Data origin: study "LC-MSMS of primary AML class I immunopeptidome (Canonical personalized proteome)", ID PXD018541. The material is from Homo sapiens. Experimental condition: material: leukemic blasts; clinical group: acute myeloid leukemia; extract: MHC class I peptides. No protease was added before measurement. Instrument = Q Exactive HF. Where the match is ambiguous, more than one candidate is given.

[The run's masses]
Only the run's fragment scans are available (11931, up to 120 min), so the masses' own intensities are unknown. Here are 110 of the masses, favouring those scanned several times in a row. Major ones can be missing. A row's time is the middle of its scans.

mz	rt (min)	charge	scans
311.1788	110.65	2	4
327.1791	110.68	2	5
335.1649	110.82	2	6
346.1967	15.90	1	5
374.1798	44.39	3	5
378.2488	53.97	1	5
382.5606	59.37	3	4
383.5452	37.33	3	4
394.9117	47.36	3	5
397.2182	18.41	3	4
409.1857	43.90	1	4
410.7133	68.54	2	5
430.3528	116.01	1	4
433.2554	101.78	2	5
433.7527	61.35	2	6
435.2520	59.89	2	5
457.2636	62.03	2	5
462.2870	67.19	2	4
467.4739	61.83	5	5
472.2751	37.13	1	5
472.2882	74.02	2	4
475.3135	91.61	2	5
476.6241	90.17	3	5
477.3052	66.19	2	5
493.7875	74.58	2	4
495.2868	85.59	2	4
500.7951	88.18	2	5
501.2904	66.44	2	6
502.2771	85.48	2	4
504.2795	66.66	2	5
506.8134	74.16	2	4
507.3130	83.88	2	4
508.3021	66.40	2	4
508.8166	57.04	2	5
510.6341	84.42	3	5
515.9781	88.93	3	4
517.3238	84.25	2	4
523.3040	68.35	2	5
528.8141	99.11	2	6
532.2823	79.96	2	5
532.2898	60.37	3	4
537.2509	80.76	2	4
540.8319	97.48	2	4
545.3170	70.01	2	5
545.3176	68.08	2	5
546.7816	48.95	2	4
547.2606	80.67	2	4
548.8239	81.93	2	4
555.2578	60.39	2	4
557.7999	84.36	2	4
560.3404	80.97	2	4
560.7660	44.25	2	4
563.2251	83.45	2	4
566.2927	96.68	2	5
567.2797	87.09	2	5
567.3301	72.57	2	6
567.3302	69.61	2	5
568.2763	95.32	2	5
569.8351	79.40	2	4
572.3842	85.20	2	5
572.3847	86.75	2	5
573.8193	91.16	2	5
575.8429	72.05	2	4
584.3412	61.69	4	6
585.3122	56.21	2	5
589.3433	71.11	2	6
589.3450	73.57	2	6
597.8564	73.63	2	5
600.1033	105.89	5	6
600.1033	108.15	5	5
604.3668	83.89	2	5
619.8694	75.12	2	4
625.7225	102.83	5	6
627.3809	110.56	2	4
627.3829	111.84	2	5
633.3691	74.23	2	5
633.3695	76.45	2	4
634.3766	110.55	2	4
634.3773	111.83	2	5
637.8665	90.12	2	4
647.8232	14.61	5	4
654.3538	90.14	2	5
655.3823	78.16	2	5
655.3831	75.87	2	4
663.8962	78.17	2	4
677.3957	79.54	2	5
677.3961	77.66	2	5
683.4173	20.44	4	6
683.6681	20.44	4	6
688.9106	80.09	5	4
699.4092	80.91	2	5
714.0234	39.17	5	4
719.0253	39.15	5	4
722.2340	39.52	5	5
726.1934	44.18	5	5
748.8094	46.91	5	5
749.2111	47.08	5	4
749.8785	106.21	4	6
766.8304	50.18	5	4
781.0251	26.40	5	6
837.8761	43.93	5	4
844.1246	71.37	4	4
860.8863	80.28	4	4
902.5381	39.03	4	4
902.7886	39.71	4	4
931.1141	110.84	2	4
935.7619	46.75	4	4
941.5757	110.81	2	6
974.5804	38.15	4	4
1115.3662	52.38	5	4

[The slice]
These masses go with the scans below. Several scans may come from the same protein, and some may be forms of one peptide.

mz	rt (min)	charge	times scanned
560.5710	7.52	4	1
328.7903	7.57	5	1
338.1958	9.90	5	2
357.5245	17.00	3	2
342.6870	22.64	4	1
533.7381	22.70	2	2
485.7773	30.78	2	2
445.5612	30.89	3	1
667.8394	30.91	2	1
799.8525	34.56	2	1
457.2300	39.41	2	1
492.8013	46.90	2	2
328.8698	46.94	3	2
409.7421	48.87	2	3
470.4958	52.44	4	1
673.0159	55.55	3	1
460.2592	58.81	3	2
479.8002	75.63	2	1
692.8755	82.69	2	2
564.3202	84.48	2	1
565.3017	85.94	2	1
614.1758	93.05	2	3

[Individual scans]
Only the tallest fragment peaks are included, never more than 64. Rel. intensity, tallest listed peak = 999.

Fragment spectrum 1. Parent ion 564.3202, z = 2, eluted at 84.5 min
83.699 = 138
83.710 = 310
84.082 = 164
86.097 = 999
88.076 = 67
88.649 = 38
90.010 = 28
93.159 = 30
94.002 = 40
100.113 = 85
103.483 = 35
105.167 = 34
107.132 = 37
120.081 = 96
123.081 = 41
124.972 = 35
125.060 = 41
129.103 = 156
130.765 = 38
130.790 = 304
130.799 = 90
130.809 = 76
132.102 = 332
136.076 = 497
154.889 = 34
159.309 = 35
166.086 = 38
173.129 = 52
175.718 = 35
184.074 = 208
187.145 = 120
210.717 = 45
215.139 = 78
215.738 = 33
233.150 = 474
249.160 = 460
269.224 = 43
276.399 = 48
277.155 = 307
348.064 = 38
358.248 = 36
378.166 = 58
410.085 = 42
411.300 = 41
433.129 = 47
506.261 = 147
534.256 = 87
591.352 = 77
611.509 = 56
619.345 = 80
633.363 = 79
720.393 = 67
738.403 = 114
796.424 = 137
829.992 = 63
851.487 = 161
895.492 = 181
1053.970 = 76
Explained peaks:
y1 132.10
y2 233.15
y6 738.40
y7 851.49
b2 277.16
b5 633.36
b6 796.42
b7 895.49
y2-H2O 215.14
y6-H2O 720.39
a2 249.16
DYV internal 378.17
KDYV internal 506.26
immonium K-NH3 84.08
immonium L/I 86.10
immonium Y 136.08
Hits:
* IYIKDYVTL (confidence 99%)

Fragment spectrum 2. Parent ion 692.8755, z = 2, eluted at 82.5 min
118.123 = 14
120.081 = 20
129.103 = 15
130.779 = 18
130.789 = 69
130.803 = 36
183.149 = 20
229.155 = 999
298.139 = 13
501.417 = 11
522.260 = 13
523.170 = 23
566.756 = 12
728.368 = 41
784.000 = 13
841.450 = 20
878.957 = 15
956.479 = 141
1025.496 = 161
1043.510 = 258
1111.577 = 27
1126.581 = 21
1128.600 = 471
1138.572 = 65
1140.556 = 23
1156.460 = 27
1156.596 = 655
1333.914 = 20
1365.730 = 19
Explained peaks:
y2 229.16
b6 728.37
b7 841.45
b8 956.48
b9 1043.51
b9 2+ 522.26
b10 1156.60
b9-H2O 1025.50
a10 1128.60
Hits:
* NLRETNLDSLPL (confidence 90%)

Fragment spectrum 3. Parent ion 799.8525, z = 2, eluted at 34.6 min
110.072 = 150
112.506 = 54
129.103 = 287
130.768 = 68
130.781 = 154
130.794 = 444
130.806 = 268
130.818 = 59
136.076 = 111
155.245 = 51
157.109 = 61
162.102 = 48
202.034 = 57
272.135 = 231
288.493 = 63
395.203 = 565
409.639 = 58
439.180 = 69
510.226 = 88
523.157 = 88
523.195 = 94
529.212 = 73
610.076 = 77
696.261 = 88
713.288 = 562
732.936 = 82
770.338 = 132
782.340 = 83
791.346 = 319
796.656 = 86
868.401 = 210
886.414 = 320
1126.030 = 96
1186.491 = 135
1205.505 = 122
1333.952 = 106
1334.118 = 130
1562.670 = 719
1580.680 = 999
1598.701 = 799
Explained peaks:
y3 395.20
y4 510.23
y7 886.41
b2 272.14
b5 713.29
y7-H2O 868.40
b5-NH3 696.26
b9-H2O 1186.49
p-NH3 2+ 791.35
p 1598.70
immonium Y 136.08
Hits:
* RDYYDRGYDRGY (confidence 90%)

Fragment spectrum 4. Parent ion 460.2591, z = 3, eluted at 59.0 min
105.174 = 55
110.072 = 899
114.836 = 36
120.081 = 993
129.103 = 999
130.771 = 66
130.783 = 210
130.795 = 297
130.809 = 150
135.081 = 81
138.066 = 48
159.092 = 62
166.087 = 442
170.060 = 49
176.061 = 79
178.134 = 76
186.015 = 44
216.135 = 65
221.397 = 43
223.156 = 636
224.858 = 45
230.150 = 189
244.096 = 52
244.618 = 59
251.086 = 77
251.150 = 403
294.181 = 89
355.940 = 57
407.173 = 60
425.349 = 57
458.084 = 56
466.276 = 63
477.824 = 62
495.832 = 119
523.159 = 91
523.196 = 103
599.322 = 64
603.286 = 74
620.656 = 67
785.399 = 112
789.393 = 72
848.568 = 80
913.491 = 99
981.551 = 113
Explained peaks:
y1 166.09
y2 294.18
y5 599.32
y6 785.40
y7 913.49
b2 251.15
b4 466.28
a2 223.16
SK internal 216.14
TK internal 230.15
immonium H 110.07
immonium F 120.08
immonium W 159.09
Hits:
* HISKKWGFTKF (confidence 99%)

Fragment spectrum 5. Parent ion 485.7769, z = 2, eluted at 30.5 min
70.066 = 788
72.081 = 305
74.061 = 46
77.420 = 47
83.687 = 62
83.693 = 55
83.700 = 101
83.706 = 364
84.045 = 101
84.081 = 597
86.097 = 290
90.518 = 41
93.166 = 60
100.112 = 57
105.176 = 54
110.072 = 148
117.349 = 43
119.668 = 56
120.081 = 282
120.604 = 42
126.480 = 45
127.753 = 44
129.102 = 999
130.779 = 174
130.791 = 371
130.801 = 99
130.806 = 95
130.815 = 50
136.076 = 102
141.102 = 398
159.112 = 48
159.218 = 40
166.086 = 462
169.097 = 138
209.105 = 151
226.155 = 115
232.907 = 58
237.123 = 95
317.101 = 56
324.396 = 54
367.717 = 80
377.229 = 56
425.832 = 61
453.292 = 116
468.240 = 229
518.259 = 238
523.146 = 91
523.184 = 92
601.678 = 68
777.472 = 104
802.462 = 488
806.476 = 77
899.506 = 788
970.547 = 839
Explained peaks:
y1 166.09
y2 237.12
y5 518.26
y7 802.46
y8 899.51
b2 169.10
b4 453.29
b7 2+ 367.72
a2 141.10
p 970.55
immonium P 70.07
immonium K-NH3 84.08
immonium F 120.08
Hits:
* APKRPPSAF (confidence 99%)

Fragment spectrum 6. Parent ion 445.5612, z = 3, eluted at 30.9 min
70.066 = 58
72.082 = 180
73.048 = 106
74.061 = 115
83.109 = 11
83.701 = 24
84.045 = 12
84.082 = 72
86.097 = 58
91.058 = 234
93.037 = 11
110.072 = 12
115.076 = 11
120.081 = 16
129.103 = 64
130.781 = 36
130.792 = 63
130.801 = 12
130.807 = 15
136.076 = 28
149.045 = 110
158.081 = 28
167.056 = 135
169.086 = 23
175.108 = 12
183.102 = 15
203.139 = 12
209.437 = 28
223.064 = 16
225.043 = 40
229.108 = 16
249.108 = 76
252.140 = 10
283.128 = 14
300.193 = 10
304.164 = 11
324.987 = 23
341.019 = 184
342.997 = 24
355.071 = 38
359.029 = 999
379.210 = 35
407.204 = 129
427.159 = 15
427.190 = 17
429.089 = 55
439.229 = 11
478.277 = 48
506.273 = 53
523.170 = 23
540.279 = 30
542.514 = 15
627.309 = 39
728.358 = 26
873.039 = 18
Explained peaks:
y2 283.13
y3 439.23
y4 540.28
y5 627.31
y6 728.36
b3 407.20
b4 506.27
b5 2+ 304.16
a3 379.21
a4 478.28
immonium V 72.08
immonium T 74.06
immonium Y 136.08
Hits:
* RSYVTTSTRTY (confidence 99%)

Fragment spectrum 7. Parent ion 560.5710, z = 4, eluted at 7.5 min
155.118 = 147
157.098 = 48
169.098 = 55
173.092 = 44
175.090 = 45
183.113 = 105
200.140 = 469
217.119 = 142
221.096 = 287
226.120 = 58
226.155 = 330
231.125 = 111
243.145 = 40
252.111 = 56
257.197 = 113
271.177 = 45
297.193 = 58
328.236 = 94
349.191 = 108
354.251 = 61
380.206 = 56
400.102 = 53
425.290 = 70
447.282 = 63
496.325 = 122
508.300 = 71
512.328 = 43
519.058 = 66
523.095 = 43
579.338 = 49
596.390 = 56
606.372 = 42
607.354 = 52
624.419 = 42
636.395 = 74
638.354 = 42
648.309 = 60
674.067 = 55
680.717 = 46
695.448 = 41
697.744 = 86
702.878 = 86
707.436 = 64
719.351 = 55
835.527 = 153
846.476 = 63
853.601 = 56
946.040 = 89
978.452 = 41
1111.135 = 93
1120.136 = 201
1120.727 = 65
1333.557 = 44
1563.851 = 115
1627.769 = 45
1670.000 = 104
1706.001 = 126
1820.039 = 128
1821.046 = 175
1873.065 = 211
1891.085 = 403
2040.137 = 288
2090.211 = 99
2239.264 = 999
Explained peaks:
y2 221.10
y3 349.19
y6 648.31
y7 719.35
y9 978.45
y13 2+ 702.88
y18 2040.14
y18 3+ 680.72
b2 200.14
b3 328.24
b5 579.34
b6 707.44
b7 835.53
b15 1706.00
b16 1820.04
b16 3+ 607.35
b17 1891.09
b17 2+ 946.04
b19 2090.21
b2-NH3 183.11
b4-H2O 447.28
b17-H2O 1873.07
p 2+ 1120.14
p 2239.26
NK internal 243.15
HN internal 252.11
KK internal 257.20
AKA internal 271.18
KHN internal 380.21
KKHN internal 508.30
b16 isotope 1821.05
Hits:
* AKKHNKKGLKKMQANNAKAM (confidence 99%)

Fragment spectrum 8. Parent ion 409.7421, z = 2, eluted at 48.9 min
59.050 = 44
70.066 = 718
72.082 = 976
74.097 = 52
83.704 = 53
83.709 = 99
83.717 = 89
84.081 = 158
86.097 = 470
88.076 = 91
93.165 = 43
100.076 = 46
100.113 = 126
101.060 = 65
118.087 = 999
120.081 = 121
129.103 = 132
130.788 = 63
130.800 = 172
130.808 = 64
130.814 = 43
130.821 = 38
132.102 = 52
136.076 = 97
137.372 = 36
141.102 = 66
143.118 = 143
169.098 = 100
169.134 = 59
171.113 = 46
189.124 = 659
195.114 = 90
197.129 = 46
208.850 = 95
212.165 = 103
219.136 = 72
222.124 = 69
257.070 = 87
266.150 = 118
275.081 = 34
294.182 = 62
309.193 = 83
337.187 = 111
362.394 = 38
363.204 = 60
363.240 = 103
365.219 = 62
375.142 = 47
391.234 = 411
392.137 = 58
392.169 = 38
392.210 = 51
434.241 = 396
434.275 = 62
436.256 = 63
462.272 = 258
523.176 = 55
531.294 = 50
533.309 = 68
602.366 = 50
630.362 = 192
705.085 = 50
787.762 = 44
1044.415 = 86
Explained peaks:
y1 132.10
y2 189.12
b2 195.11
b3 266.15
b4 363.20
b5 434.24
b6 533.31
b7 630.36
y2-H2O 171.11
a7 602.37
PA-CO internal 141.10
PA internal 169.10
VP-CO internal 169.13
VP internal 197.13
PAPA internal 337.19
PAVP internal 365.22
PAPAV internal 436.26
immonium P 70.07
immonium V 72.08
immonium L/I 86.10
Hits:
* PPAPAVPGL (confidence 70%)
* PGPIPAPGL (confidence 20%)

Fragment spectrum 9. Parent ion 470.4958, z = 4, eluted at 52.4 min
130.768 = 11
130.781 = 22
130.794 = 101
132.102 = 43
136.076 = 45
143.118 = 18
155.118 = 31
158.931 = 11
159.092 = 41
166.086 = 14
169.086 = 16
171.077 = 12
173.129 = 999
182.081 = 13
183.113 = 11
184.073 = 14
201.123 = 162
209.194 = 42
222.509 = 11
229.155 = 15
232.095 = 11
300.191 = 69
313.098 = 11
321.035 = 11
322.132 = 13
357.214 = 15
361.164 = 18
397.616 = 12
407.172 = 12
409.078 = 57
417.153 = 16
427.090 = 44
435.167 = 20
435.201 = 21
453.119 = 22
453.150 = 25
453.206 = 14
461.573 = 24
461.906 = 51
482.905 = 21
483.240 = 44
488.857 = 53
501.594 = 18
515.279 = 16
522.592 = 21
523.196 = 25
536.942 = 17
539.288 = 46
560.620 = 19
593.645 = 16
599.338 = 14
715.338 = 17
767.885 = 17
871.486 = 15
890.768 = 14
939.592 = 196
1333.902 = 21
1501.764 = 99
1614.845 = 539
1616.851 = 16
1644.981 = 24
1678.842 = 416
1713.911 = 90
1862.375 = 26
Explained peaks: -
Hits: no peptide assigned

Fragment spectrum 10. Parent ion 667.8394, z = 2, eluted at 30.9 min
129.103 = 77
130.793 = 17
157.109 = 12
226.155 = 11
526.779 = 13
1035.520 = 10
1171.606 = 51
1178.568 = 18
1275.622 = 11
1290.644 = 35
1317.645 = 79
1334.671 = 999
Explained peaks:
y10 1178.57
b9 2+ 526.78
b9-NH3 1035.52
p 1334.67
Hits:
* RSYVTTSTRTY (confidence 60%)

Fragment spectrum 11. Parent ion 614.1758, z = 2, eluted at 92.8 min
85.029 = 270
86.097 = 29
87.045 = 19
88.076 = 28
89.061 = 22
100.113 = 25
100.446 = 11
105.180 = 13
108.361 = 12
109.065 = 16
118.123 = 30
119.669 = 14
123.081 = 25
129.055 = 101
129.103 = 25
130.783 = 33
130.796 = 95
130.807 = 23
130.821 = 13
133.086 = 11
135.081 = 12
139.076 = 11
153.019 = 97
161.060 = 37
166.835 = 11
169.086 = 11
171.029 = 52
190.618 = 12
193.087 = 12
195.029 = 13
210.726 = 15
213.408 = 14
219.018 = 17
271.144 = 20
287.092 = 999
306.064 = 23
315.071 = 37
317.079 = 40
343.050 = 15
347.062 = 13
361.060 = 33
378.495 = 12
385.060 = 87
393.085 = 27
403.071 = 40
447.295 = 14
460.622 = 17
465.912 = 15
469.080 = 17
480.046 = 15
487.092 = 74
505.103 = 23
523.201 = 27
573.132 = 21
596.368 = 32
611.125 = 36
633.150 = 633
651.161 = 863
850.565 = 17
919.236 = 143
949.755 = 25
Explained peaks: -
Hits: unknown

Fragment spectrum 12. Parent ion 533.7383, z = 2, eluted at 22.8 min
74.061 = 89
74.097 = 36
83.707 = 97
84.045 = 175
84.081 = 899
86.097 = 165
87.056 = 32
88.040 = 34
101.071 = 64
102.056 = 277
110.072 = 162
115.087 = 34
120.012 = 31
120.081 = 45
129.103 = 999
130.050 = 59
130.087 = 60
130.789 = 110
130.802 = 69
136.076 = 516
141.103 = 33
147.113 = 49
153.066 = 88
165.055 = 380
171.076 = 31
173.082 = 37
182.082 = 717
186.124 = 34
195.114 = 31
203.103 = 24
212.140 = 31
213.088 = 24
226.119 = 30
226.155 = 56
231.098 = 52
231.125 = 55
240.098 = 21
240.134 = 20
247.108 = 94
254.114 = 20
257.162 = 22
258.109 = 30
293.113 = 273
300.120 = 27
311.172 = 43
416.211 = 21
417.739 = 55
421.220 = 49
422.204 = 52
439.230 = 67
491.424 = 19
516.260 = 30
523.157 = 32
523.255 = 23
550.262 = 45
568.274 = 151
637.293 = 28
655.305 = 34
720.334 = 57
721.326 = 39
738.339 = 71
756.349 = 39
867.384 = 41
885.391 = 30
Explained peaks:
y1 182.08
b3 311.17
b4 439.23
b5 568.27
b6 655.31
b7 756.35
b8 885.39
y2-H2O 293.11
b4-H2O 421.22
b4-NH3 422.20
b5-H2O 550.26
b6-H2O 637.29
b7-H2O 738.34
b8-H2O 867.38
a1 84.05
immonium T 74.06
immonium K-NH3 84.08
immonium Q 101.07
immonium E 102.06
immonium Y 136.08
Hits:
* (pyro)-QAKQESTEY (confidence 99%)

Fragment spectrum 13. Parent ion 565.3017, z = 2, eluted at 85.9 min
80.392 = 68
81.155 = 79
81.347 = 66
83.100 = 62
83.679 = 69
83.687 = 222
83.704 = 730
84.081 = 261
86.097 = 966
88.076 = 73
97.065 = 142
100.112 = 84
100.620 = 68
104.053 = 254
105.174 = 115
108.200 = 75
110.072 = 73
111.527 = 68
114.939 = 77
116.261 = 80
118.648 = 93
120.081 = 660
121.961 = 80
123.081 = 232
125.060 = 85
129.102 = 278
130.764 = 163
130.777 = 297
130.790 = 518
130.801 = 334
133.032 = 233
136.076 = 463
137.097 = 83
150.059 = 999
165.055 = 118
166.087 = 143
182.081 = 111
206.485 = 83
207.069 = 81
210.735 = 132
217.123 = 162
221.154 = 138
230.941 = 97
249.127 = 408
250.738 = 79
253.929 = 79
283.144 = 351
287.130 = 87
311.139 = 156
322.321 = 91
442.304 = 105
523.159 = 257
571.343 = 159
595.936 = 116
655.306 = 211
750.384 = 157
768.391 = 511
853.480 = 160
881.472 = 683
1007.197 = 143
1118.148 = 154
Explained peaks:
y1 150.06
y2 249.13
b2 311.14
b5 655.31
b6 768.39
b7 881.47
b6-H2O 750.38
a2 283.14
a7 853.48
immonium K-NH3 84.08
immonium L/I 86.10
immonium M 104.05
immonium F 120.08
immonium Y 136.08
Hits:
* FYTKDLIVM (confidence 99%)

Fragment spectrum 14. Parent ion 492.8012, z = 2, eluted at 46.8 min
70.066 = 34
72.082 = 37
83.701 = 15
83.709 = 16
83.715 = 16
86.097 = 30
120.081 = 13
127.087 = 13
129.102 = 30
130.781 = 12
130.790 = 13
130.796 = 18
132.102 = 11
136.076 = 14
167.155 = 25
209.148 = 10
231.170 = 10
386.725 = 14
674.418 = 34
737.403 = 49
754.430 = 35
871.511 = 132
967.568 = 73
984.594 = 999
Explained peaks:
y1 132.10
y2 231.17
y6 674.42
b7 754.43
b7-NH3 737.40
a2 127.09
p 984.59
immonium P 70.07
immonium V 72.08
immonium L/I 86.10
Hits:
* GPRSSLRVL (confidence 90%)

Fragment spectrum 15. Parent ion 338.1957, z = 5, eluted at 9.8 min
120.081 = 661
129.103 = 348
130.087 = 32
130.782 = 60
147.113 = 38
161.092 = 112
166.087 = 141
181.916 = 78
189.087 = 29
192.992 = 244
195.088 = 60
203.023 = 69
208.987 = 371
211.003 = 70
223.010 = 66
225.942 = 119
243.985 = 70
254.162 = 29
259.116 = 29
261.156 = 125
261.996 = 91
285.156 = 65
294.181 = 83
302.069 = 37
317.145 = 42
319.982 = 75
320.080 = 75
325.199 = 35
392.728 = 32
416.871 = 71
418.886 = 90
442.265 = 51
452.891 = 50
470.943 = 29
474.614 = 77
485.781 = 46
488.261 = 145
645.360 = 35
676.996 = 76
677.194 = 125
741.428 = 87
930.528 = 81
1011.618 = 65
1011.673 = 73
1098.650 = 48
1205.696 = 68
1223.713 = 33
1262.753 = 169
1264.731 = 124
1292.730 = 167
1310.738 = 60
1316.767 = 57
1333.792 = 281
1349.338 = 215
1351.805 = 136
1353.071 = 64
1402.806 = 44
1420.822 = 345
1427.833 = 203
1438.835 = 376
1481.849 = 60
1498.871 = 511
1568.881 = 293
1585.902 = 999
Explained peaks:
y1 166.09
y2 294.18
y4 488.26
y13 1427.83
y14 1498.87
y15 1585.90
b2 189.09
b4 317.15
y14-NH3 1481.85
y14-NH3 2+ 741.43
y15-NH3 1568.88
a2 161.09
immonium F 120.08
Hits:
* TSAGRKSRGLGKGHKF (confidence 90%)

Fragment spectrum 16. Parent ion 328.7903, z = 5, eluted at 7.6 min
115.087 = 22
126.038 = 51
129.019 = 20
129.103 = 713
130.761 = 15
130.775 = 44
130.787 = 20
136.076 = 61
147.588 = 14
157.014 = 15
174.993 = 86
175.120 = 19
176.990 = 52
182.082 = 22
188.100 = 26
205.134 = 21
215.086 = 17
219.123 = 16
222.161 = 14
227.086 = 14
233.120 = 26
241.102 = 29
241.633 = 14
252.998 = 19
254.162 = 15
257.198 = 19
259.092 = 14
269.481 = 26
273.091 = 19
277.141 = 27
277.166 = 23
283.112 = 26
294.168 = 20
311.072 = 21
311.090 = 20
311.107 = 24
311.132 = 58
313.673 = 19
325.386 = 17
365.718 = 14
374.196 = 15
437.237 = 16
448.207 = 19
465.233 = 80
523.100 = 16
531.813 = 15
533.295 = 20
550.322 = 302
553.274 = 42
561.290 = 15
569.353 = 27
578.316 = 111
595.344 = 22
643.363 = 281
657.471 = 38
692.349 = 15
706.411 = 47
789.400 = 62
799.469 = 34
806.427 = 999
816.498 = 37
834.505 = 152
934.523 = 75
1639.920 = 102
Explained peaks:
y1 182.08
y4 553.27
y4 2+ 277.14
y6 806.43
y6 3+ 269.48
y7 934.52
y8 2+ 531.81
b2 294.17
b2 2+ 147.59
b4 465.23
b4 2+ 233.12
b5 578.32
b6 706.41
b7 834.51
y5-NH3 692.35
y6-NH3 789.40
b4-NH3 448.21
b5-NH3 561.29
b7-H2O 816.50
b11-NH3 2+ 643.36
a4 437.24
a5 550.32
p-NH3 5+ 325.39
p 1639.92
PR internal 254.16
KK internal 257.20
immonium Y 136.08
Hits:
* HRNGIKKPRSQRY (confidence 99%)

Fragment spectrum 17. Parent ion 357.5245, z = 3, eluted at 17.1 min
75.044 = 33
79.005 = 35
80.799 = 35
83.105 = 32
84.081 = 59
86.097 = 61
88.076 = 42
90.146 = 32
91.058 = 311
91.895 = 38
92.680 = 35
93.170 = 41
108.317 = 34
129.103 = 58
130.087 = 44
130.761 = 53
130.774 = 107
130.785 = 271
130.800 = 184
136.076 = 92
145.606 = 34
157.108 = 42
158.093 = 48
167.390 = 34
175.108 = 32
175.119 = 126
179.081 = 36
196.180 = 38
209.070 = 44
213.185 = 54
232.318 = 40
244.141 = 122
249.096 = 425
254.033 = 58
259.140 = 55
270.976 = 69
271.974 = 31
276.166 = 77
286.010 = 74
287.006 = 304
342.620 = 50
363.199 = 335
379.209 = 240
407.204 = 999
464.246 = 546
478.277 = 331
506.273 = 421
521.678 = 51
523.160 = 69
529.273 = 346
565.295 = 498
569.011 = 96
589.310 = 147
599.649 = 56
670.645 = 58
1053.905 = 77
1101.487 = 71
Compared with scan 6, this peptide measures about 264.11 Da lighter. Recurring here: scan 6's b3 and b4. Shifted by that mass: that scan's y3 to 175.12 (y1 here), y4 to 276.17 (y2 here), y5 to 363.20 (y3 here), y6 to 464.25 (y4 here).
Explained peaks:
y1 175.12
y2 276.17
y3 363.20
y4 464.25
y5 565.30
b2 244.14
b3 407.20
b4 506.27
y1-H2O 157.11
y1-NH3 158.09
y2-NH3 259.14
b5-H2O 589.31
a3 379.21
a4 478.28
immonium Y 136.08
Hits:
* RSYVTTSTR (confidence 99%)

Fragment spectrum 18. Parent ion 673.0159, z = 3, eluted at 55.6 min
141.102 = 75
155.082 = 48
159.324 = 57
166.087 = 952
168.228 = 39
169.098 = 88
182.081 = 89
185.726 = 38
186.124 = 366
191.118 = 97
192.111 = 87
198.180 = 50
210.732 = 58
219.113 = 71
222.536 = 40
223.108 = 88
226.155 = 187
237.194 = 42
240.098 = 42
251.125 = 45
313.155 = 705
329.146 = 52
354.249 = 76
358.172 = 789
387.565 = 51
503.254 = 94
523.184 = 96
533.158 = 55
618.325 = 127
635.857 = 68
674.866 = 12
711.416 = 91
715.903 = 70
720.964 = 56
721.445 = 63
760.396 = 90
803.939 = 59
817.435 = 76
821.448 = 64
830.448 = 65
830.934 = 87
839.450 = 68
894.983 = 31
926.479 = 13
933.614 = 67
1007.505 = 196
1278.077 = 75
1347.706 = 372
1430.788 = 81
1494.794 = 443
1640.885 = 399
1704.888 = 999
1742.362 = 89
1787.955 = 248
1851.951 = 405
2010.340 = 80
Explained peaks:
y1 166.09
y2 313.16
b2 186.12
b4 358.17
b7 711.42
b15 2+ 817.44
b16 1704.89
b17 1851.95
b17 2+ 926.48
b2-NH3 169.10
b5-H2O 2+ 219.11
b16-CH4SO 1640.89
b17-CH4SO 1787.96
PK internal 226.16
PKK internal 354.25
Hits:
* GKGDPKKPRGKM(ox)SSYAFF (confidence 90%)

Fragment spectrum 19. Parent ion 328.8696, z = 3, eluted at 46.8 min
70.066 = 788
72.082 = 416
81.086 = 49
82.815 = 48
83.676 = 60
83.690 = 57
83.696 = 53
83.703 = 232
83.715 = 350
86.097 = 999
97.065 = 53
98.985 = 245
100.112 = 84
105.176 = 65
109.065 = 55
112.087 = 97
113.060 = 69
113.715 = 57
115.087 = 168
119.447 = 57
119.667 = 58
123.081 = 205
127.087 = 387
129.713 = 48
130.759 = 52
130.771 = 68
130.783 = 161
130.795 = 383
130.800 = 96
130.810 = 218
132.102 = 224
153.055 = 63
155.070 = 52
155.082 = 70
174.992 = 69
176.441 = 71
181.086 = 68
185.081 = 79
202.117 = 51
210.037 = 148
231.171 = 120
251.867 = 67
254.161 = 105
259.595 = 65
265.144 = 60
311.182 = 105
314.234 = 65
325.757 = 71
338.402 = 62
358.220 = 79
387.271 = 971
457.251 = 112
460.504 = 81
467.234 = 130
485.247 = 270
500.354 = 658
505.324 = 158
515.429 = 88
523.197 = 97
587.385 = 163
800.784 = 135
Explained peaks:
y1 132.10
y2 231.17
y3 387.27
y4 500.35
y5 587.39
b2 155.08
b3 311.18
b5 485.25
b5-H2O 467.23
a2 127.09
a5 457.25
PR internal 254.16
immonium P 70.07
immonium V 72.08
immonium L/I 86.10
immonium R-NH3 112.09
Hits:
* GPRSSLRVL (confidence 99%)

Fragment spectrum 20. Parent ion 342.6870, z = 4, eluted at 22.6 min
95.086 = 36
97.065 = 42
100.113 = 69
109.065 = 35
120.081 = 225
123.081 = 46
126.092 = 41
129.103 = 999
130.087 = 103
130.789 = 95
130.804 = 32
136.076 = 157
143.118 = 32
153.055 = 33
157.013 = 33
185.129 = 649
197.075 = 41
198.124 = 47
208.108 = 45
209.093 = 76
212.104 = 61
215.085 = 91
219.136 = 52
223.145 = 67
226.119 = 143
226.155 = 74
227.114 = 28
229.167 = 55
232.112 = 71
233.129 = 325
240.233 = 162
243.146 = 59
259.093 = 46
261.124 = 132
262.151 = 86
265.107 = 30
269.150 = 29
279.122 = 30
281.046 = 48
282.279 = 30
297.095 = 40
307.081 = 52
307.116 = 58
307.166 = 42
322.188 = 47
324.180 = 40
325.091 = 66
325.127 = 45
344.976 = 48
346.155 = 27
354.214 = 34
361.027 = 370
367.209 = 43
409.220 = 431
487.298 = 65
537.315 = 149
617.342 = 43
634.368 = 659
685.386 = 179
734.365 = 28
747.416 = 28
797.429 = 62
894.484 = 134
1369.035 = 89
Explained peaks:
y2 322.19
y3 409.22
y4 537.32
y5 634.37
y6 797.43
y7 894.48
b2 232.11
b3 346.16
b6 734.37
y5-NH3 617.34
b2-NH3 215.09
immonium F 120.08
immonium Y 136.08
Hits:
* CKNKPYPKSRF (confidence 98%)

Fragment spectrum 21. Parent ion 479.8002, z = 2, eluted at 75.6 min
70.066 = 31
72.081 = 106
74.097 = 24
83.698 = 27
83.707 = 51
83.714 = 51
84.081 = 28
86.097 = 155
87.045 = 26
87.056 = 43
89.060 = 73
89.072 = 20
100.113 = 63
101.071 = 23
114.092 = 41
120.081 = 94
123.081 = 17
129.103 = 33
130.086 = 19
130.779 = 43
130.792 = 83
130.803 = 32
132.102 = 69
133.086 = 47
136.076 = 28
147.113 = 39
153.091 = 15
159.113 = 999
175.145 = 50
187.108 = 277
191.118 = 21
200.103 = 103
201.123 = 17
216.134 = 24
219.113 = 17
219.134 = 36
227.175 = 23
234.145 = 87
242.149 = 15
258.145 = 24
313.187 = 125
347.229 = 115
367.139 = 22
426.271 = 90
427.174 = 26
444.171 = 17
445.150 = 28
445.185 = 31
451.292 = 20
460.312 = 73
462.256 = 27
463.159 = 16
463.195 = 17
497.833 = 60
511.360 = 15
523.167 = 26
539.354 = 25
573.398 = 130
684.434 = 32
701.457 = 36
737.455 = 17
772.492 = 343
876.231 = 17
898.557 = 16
Explained peaks:
y1 147.11
y2 234.15
y3 347.23
y4 460.31
y5 573.40
y6 701.46
y7 772.49
b2 187.11
b3 258.15
y1-H2O 129.10
y1-NH3 130.09
y2-H2O 216.13
y6-NH3 684.43
a2 159.11
AQ internal 200.10
LS internal 201.12
LL internal 227.18
QL internal 242.15
AQL internal 313.19
AQLL internal 426.27
immonium V 72.08
immonium K-NH3 84.08
immonium L/I 86.10
immonium Q 101.07
Hits:
* SVAQLLLSK (confidence 99%)

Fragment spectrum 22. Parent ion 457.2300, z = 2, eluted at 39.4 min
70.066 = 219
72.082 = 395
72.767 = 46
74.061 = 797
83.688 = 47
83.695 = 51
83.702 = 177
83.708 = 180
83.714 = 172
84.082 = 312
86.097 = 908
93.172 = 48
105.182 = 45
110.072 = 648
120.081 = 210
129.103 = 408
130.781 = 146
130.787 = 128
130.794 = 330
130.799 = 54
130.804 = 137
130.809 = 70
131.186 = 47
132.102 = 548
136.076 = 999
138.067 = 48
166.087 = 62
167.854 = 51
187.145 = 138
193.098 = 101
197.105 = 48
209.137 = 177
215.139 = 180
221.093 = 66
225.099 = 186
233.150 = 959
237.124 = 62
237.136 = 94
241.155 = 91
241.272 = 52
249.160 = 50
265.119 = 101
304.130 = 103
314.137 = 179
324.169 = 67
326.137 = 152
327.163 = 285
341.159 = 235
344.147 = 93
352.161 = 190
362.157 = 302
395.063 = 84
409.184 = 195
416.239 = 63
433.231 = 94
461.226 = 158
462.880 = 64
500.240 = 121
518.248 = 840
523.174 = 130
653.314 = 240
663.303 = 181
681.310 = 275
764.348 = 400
Explained peaks:
y1 132.10
y2 233.15
b2 225.10
b3 362.16
b4 461.23
b5 518.25
b6 681.31
b6 2+ 341.16
y2-H2O 215.14
b3-H2O 344.15
b5-H2O 500.24
b6-H2O 663.30
b7-H2O 764.35
a2 197.11
a4 433.23
a6 653.31
GY-CO internal 193.10
GY internal 221.09
YT-CO internal 237.12
HV internal 237.14
YT internal 265.12
SHV internal 324.17
immonium V 72.08
immonium T 74.06
immonium L/I 86.10
immonium H 110.07
immonium Y 136.08
Hits:
* HSHVGYTL (confidence 99%)

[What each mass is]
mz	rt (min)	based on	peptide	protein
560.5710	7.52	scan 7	AKKHNKKGLKKMQANNAKAM	RPL29
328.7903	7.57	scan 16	HRNGIKKPRSQRY	RPL29
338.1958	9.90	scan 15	TSAGRKSRGLGKGHKF	RPL15
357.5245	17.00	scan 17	RSYVTTSTR	VIM
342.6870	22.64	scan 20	CKNKPYPKSRF	RPL10L (or a close relative)
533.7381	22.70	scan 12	(pyro)-QAKQESTEY	VIM
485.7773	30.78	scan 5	APKRPPSAF	HMGB1 (or a close relative)
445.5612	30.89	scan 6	RSYVTTSTRTY	VIM
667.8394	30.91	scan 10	RSYVTTSTRTY (uncertain)	VIM, if the peptide is right
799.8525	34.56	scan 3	RDYYDRGYDRGY	TRA2B
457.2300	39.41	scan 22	HSHVGYTL	HSH2D
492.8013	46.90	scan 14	GPRSSLRVL	SF3B3
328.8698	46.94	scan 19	GPRSSLRVL	SF3B3
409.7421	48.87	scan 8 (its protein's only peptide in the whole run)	PPAPAVPGL (uncertain)	LTBP4, if the peptide is right (rests on one peptide)
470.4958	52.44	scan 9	unknown	-
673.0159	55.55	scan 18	GKGDPKKPRGKM(ox)SSYAFF	HMGB1 (or a close relative)
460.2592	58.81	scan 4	HISKKWGFTKF	RPL10L (or a close relative)
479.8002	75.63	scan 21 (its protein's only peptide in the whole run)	SVAQLLLSK	KDM5A (rests on one peptide)
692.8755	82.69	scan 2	NLRETNLDSLPL	VIM
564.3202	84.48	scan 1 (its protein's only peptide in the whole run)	IYIKDYVTL	MANBA (rests on one peptide)
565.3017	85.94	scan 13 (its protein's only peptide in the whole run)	FYTKDLIVM	ITGA4 (rests on one peptide)
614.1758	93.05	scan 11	unknown	-

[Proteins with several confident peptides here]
- Scans 2, 6, 12 and 17: 4 peptides of Vimentin (VIM, P08670). These scans cover residues 28-38, 311-319 and 422-433 of its 466 residues. Scan 10 may belong here too.
- Scans 4 and 20: 2 peptides of Ribosomal protein uL16-like (RPL10L, Q96L21). These scans cover residues 12-22 and 166-176 of its 214 residues. Each could also come from a close relative.
- Scans 5 and 18: 2 peptides of High mobility group protein B1 (HMGB1, P09429). These scans cover residues 2-19 and 94-102 of its 215 residues. Each could also come from a close relative.
- Scans 7 and 16: 2 peptides of Large ribosomal subunit protein eL29 (RPL29, P47914). These scans cover residues 17-29 and 46-65 of its 159 residues.